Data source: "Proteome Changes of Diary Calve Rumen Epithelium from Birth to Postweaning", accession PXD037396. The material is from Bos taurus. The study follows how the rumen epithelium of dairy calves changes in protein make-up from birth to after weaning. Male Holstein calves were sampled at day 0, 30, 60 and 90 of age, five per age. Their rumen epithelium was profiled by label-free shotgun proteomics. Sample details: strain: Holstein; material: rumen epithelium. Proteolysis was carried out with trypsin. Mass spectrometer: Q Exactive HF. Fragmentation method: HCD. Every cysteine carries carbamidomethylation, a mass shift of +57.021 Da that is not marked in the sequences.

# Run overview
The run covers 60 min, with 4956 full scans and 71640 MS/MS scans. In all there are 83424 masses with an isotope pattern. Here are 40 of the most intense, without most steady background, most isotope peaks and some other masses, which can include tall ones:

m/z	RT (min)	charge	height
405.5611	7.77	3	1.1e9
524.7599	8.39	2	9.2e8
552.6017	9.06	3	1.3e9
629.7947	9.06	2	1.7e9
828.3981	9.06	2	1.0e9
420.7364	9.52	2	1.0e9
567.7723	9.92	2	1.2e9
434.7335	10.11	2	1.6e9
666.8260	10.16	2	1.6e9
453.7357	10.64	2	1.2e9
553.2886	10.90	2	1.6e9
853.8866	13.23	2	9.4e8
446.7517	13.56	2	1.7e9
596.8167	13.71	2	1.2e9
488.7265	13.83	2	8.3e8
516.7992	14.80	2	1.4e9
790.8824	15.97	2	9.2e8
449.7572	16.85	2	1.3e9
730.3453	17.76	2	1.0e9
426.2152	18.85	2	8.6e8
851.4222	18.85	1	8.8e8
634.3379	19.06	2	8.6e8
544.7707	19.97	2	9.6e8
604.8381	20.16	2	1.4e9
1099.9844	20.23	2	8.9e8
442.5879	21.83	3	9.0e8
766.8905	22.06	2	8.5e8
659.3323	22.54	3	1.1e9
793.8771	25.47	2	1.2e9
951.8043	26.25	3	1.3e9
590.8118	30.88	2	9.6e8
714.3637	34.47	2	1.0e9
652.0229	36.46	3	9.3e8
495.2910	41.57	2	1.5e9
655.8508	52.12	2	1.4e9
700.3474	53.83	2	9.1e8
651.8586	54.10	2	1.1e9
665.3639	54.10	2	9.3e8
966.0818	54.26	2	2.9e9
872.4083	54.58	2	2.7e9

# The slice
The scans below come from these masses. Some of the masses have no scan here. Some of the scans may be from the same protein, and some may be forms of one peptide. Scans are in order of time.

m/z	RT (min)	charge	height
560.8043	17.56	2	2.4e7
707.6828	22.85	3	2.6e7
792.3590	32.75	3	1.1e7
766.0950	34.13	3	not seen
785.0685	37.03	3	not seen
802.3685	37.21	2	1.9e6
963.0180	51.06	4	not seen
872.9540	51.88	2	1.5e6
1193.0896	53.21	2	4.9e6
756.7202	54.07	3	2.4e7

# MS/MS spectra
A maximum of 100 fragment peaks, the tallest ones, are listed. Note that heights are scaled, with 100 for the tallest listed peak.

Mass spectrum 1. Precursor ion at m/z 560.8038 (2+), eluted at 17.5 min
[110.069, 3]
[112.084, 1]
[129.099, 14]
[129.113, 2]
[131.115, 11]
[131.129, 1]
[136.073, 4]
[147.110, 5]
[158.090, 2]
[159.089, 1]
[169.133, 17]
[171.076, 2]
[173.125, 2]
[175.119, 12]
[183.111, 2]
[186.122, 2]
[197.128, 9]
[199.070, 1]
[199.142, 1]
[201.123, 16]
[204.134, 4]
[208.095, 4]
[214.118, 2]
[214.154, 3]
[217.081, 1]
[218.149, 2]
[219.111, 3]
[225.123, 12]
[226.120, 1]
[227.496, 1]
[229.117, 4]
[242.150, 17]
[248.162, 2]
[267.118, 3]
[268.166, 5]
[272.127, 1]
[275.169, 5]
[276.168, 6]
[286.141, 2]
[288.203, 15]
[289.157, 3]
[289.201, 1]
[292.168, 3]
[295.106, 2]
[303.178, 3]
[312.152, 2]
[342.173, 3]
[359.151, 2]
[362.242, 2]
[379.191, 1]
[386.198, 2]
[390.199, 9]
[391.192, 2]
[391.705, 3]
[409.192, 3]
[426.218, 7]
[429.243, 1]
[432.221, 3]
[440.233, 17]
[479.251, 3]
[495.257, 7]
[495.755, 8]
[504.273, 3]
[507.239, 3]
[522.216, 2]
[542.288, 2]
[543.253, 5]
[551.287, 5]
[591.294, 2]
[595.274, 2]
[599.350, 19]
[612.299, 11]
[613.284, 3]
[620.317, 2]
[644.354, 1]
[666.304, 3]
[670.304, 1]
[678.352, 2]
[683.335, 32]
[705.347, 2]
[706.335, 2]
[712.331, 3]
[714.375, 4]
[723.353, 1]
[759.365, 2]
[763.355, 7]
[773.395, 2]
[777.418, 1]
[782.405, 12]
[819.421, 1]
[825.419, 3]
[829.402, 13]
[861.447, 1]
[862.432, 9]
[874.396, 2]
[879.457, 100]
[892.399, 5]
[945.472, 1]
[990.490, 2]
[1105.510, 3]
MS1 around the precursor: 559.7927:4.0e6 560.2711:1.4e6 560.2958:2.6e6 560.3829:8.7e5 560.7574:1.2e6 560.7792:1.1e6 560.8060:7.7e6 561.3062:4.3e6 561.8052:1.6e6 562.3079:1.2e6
Suggested sequence: IQPVAWHNR 99%
Source protein: Lactadherin (MFGE8, Q95114)
Explained peaks:
mz,ion
175.119,y1
289.157,y2
426.218,y3
612.299,y4
683.335,y5
342.173,y5²⁺
782.405,y6
391.705,y6²⁺
879.457,y7
440.233,y7²⁺
242.150,b2
158.090,y1-NH3
409.192,y3-NH3
595.274,y4-NH3
666.304,y5-NH3
862.432,y7-NH3
990.490,y8-NH3
225.123,b2-NH3
678.352,b6-NH3
214.154,a2
169.133,int. PV-CO
197.128,int. PV
226.120,int. QP
268.166,int. PVA
705.347,int. PVAWHN
110.069,immonium H
129.113,immonium R
159.089,immonium W

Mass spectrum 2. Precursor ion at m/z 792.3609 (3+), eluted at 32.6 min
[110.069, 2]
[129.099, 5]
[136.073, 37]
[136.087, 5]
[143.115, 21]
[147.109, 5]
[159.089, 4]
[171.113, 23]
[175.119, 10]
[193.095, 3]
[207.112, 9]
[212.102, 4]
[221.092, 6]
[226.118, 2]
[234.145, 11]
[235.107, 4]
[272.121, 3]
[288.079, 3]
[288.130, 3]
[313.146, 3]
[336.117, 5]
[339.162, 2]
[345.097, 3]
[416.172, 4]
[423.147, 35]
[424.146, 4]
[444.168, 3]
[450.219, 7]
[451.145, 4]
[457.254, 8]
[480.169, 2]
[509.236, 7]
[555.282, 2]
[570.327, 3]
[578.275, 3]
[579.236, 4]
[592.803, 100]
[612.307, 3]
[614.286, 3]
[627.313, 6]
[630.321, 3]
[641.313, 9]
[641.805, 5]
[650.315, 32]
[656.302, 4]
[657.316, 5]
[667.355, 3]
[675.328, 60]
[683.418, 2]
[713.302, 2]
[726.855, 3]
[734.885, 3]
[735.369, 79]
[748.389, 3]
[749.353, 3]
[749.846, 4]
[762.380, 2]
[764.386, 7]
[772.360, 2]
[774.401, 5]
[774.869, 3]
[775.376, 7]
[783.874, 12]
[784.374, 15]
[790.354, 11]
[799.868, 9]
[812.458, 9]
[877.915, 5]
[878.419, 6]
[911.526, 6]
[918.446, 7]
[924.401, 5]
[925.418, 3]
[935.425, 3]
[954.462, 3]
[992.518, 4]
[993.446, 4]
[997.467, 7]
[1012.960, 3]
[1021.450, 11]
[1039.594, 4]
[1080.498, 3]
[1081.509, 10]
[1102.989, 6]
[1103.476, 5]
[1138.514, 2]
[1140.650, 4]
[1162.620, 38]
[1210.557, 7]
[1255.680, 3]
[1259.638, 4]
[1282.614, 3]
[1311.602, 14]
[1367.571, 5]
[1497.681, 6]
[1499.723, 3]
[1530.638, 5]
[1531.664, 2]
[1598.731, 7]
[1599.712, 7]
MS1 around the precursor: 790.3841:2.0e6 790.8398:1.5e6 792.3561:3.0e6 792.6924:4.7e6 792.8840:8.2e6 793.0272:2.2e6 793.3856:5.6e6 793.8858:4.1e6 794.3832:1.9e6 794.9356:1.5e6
Suggested sequence: VAYGDDGVTWTEYKDPGASESK 99%
Source protein: Lactadherin (MFGE8, Q95114)
Explained peaks:
mz,ion
234.145,y2
450.219,y4
578.275,y6
675.328,y7
790.354,y8
918.446,y9
1081.509,y10
1210.557,y11
1311.602,y12
656.302,y12²⁺
1497.681,y13
749.353,y13²⁺
1598.731,y14
799.868,y14²⁺
877.915,y16²⁺
935.425,y17²⁺
1021.450,y19²⁺
1102.989,y20²⁺
171.113,b2
657.316,y7-H2O
226.118,int. PGA
272.121,int. DGV
288.079,int. GDD
336.117,int. YGD
451.145,int. YGDD
878.419,y16²⁺+i

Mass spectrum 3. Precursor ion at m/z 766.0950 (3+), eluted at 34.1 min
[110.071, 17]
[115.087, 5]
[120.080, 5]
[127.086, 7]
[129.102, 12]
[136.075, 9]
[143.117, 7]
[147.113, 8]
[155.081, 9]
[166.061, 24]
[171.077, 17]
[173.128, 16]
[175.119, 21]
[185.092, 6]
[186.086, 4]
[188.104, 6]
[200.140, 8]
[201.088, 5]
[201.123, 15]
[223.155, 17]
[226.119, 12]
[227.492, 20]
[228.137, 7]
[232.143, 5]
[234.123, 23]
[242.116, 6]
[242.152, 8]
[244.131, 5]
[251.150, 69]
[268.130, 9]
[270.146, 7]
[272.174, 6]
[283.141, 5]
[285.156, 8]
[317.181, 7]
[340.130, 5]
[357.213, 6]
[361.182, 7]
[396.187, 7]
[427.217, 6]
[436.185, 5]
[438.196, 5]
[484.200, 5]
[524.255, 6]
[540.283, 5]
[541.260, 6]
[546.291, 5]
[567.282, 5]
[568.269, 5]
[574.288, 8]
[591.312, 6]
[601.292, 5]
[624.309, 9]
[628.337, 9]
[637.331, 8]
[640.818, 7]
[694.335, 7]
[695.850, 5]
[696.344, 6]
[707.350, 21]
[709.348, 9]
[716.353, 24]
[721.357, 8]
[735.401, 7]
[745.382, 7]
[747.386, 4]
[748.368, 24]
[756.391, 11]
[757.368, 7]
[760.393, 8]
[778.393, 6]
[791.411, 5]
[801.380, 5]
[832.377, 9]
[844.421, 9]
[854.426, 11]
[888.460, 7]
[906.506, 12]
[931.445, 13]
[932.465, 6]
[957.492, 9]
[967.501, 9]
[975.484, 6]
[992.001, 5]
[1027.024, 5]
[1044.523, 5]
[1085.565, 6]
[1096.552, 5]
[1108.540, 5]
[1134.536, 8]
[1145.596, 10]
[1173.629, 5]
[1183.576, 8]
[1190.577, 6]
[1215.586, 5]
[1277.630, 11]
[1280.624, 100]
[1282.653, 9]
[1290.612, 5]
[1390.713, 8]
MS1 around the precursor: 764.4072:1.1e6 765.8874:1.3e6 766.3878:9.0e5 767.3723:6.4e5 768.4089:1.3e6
Suggested sequence: unassigned

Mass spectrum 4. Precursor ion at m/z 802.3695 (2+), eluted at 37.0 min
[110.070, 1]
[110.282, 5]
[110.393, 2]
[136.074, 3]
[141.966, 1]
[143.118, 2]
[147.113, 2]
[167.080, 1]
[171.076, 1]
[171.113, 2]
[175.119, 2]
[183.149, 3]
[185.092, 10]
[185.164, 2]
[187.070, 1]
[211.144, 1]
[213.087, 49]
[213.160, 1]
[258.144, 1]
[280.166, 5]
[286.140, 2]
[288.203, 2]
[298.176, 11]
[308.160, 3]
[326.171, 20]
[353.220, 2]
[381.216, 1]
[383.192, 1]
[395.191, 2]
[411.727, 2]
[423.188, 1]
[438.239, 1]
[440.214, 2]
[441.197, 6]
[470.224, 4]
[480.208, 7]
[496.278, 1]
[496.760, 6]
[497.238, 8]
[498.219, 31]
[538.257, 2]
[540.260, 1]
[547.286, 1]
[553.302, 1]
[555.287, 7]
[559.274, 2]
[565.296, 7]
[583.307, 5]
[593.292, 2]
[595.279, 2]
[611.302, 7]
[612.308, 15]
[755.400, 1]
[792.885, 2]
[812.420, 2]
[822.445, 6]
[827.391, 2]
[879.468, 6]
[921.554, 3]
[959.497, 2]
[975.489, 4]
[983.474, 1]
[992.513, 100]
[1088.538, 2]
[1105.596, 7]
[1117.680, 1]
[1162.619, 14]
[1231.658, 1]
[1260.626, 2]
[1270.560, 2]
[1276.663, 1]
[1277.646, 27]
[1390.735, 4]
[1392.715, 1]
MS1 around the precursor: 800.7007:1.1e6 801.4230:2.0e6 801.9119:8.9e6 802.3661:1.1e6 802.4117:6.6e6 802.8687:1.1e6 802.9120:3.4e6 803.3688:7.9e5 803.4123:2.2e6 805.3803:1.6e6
Compared with scan 2, this peptide measures about 771.34 Da lighter. Shared peaks include that scan's b2. Moved by the same mass: that scan's y9 to 147.113 (y1 here), y12 to 540.260 (y4 here), y14 to 827.391 (y6 here).
Suggested sequence: VAYGDDGVTWTEYK 90%
Source protein: Lactadherin (MFGE8, Q95114)
Explained peaks:
mz,ion
147.113,y1
540.260,y4
827.391,y6
983.474,y8
1270.560,y11
171.113,b2
143.118,a2
136.074,immonium Y

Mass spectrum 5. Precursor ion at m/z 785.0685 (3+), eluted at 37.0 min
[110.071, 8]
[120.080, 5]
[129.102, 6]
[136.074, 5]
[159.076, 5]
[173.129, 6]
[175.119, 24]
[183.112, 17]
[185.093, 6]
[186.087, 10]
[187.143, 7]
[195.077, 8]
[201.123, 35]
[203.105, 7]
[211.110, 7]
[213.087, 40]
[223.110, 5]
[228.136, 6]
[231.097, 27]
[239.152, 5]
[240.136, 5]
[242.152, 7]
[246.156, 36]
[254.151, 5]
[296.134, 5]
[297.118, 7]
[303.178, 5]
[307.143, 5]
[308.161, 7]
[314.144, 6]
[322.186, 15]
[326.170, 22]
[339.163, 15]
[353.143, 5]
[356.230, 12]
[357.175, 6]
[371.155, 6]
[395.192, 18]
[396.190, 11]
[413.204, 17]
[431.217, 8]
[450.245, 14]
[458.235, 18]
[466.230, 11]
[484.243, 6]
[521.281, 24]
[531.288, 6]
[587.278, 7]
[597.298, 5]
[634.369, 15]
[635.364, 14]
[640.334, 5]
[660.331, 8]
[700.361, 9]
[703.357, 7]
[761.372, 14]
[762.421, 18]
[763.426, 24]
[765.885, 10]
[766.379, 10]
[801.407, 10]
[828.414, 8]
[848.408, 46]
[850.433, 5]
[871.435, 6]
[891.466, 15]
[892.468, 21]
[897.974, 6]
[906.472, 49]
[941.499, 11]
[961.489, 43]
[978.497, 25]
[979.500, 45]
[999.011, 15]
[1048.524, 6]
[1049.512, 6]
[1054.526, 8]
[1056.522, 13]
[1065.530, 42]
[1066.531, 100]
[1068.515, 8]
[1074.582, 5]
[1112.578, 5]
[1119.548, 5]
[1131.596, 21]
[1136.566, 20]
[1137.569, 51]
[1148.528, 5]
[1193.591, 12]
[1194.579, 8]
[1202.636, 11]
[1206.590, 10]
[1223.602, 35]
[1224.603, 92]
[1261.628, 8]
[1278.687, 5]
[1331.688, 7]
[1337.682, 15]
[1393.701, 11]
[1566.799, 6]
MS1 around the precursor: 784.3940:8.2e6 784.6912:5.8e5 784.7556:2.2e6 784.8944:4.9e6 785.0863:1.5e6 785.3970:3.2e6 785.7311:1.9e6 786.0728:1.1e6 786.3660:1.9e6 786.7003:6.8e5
Suggested sequence: EVQGQPLAHSLHDLQLEPDAR 99%
Source protein: Collagen type XVIII alpha 1 chain (COL18A1, F1N6W9)
Explained peaks:
mz,ion
175.119,y1
246.156,y2
458.235,y4
587.278,y5
700.361,y6
828.414,y7
941.499,y8
1056.522,y9
1193.591,y10
597.298,y10²⁺
1393.701,y12
765.885,y13²⁺
801.407,y14²⁺
906.472,y16²⁺
999.011,y18²⁺
1112.578,y20²⁺
357.175,b3
1054.526,b19²⁺
961.489,y17-H2O²⁺
211.110,b2-H2O
339.163,b3-H2O
396.190,b4-H2O
640.334,b12-H2O²⁺
201.123,a2
296.134,int. AHS
314.144,int. QGQ
110.071,immonium H
Probably co-isolated: ETISASSEQLAQFR (2+, m/z 783.89): b2 231.097, y2 322.186, y3 450.245, y4 521.281, y5 634.369, y6 762.421, y7 891.466, y8 978.497, y9 1065.530, y10 1136.566, y11 1223.602

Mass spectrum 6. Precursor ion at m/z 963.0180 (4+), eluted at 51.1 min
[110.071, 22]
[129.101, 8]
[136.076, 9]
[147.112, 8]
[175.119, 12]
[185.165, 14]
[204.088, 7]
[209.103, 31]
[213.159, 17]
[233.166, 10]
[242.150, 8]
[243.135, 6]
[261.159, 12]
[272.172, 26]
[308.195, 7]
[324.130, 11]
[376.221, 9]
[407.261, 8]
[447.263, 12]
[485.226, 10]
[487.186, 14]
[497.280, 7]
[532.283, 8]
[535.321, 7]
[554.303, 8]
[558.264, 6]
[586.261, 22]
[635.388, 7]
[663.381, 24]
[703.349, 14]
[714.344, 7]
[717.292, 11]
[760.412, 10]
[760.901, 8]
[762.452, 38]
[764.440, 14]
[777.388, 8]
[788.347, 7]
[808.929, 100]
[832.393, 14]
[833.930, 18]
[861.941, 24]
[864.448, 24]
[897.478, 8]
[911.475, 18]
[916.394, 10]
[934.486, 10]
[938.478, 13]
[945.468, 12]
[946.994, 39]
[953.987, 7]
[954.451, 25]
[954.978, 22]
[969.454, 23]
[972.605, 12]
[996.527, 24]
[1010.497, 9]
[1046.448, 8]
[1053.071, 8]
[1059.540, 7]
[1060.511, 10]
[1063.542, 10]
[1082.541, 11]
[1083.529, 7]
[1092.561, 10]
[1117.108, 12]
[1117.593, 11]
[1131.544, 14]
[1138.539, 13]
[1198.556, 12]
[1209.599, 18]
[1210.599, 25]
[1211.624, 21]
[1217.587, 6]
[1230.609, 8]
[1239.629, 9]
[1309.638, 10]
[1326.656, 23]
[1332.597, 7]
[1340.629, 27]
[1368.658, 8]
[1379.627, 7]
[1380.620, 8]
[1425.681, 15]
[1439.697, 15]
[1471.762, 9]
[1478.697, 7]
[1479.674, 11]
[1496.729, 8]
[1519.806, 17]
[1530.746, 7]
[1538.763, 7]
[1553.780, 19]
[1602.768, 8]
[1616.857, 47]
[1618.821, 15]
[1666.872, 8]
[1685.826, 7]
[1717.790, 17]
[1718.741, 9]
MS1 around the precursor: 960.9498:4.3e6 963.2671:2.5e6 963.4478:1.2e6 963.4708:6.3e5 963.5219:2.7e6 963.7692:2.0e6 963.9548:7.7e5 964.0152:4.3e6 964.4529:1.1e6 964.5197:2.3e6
Suggested sequence: VLLEAHVPLPHGTDNEVAVLQPPLVQLHEGNPYPR 99%
Source protein: Collagen type XVIII alpha 1 chain (COL18A1, F1N6W9)
Explained peaks:
mz,ion
175.119,y1
272.172,y2
532.283,y4
703.349,y6
832.393,y7
969.454,y8
485.226,y8²⁺
1082.541,y9
1210.599,y10
1519.806,y13
760.412,y13²⁺
1616.857,y14
808.929,y14²⁺
213.159,b2
663.381,b6
762.452,b7
535.321,b10²⁺
861.941,b16²⁺
911.475,b17²⁺
946.994,b18²⁺
996.527,b19²⁺
1053.071,b20²⁺
1117.108,b21²⁺
864.448,y15-NH3²⁺
938.478,b18-NH3²⁺
185.165,a2
635.388,a6
242.150,int. LQ
243.135,int. LE
308.195,int. PLP
110.071,immonium H
136.076,immonium Y
Probably co-isolated: HADYVMAQMDGLFAGATK (2+, m/z 963.45): y1 147.112, b2 209.103, b3 324.130, y4 376.221, b5 586.261, b8 916.394, y10 1010.497, y12 1209.599, y13 1340.629, y14 1439.697, y15 1602.768, y16 1717.790

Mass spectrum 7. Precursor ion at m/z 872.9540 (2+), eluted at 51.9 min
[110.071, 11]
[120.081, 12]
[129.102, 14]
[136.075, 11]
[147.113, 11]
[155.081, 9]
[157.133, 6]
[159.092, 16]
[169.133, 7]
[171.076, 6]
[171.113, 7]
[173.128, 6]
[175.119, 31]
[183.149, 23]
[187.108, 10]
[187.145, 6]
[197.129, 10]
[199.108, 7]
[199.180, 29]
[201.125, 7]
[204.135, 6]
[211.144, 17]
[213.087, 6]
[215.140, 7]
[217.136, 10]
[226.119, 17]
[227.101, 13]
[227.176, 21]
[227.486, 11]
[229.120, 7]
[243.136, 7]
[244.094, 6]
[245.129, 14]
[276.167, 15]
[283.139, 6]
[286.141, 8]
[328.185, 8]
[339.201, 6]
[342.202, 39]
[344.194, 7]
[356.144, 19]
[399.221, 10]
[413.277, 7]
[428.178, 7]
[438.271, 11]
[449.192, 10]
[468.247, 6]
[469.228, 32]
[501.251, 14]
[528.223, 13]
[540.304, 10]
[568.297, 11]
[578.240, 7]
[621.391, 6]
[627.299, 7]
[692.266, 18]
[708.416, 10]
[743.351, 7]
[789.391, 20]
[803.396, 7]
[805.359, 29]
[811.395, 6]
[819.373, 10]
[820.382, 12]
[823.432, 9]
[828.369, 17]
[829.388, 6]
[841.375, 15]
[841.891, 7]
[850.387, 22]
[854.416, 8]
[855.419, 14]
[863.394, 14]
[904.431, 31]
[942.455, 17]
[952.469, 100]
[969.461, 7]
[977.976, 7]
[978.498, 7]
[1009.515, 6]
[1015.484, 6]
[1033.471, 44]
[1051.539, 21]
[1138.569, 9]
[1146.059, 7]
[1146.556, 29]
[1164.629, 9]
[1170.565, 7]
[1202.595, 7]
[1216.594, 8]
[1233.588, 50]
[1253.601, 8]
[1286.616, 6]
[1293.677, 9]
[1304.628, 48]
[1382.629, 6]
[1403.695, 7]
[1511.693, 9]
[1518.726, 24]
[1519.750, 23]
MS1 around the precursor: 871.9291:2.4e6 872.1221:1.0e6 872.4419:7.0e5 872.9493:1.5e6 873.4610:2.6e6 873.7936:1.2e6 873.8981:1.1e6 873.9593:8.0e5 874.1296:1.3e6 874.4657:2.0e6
Suggested sequence: ILDVASLEVLNECNR 99%
Source protein: Stalled ribosome sensor GCN1 (GCN1, A0A3Q1N191)
Explained peaks:
mz,ion
175.119,y1
449.192,y3
578.240,y4
805.359,y6
904.431,y7
1033.471,y8
1146.556,y9
1233.588,y10
1304.628,y11
1403.695,y12
1518.726,y13
227.176,b2
342.202,b3
1286.616,y11-H2O
199.180,a2
286.141,int. DVA
328.185,int. LDV
399.221,int. LDVA
Probably co-isolated: VPQLLIAPFKEEDEWDSPHIVR (3+, m/z 873.46): b2 197.129, b4 438.271, y6 708.416, y8 1009.515, y9 1138.569, y11 1382.629

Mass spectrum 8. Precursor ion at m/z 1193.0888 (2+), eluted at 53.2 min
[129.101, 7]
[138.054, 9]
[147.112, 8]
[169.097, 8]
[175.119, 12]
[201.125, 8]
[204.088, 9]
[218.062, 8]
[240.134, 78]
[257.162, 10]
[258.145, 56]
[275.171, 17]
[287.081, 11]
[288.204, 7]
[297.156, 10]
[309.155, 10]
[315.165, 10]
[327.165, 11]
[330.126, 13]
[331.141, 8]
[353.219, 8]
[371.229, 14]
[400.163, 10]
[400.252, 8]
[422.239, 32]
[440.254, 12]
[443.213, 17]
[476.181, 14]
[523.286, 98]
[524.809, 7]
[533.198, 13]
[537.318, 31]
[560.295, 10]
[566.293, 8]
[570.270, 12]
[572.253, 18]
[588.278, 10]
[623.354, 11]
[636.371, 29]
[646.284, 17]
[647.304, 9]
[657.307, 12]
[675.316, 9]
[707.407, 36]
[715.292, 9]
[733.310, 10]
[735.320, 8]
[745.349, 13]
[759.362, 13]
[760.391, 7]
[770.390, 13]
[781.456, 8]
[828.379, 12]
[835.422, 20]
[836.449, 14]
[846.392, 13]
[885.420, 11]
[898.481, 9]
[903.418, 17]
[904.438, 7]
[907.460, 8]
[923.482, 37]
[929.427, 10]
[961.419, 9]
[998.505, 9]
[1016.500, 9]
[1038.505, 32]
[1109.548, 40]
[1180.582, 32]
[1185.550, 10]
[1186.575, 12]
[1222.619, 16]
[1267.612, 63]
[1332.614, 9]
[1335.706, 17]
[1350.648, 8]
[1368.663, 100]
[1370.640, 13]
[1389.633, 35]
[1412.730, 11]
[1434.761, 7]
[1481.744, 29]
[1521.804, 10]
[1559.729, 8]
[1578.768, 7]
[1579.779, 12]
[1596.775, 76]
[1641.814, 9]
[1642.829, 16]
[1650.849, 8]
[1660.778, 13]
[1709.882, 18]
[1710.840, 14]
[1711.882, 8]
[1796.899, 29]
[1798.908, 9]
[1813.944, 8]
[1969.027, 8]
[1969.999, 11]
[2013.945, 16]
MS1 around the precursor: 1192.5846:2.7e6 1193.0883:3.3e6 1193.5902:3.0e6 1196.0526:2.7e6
Suggested sequence: GSLLGCSIDITSAADSEAITFQK with an M+1 precursor 90%
Source protein: Calpain-2 catalytic subunit (CAPN2, Q27971)
Explained peaks:
mz,ion
147.112,y1
275.171,y2
422.239,y3
523.286,y4
636.371,y5
707.407,y6
836.449,y7
923.482,y8
1038.505,y9
1109.548,y10
1180.582,y11
1267.612,y12
1368.663,y13
1481.744,y14
1596.775,y15
1796.899,y17
2013.945,y19
258.145,b3
371.229,b4
588.278,b6
675.316,b7
903.418,b9
1016.500,b10
129.101,y1-H2O
257.162,y2-H2O
1350.648,y13-H2O
1578.768,y15-H2O
240.134,b3-H2O
353.219,b4-H2O
570.270,b6-H2O
657.307,b7-H2O
770.390,b8-H2O
885.420,b9-H2O
998.505,b10-H2O
1186.575,b12-H2O
331.141,int. LGC
476.181,int. CSID
1579.779,y15-H2O+i

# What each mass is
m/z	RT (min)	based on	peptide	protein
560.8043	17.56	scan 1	IQPVAWHNR	MFGE8
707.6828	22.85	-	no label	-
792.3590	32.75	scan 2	VAYGDDGVTWTEYKDPGASESK	MFGE8
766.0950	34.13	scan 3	no label	-
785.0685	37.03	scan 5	EVQGQPLAHSLHDLQLEPDAR	COL18A1
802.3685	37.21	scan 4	VAYGDDGVTWTEYK	MFGE8
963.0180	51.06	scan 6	VLLEAHVPLPHGTDNEVAVLQPPLVQLHEGNPYPR	COL18A1
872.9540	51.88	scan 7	ILDVASLEVLNECNR	GCN1
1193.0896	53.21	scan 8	GSLLGCSIDITSAADSEAITFQK with an M+1 precursor	CAPN2
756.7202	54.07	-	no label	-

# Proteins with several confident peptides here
- Scans 1, 2 and 4: 3 peptides of Lactadherin (MFGE8, Q95114). These scans cover residues 361-382 and 409-417 of its 427 residues.
- Scans 5 and 6: 2 peptides of Collagen type XVIII alpha 1 chain (COL18A1, F1N6W9). These scans cover residues 615-635 and 1492-1526 of its 1761 residues.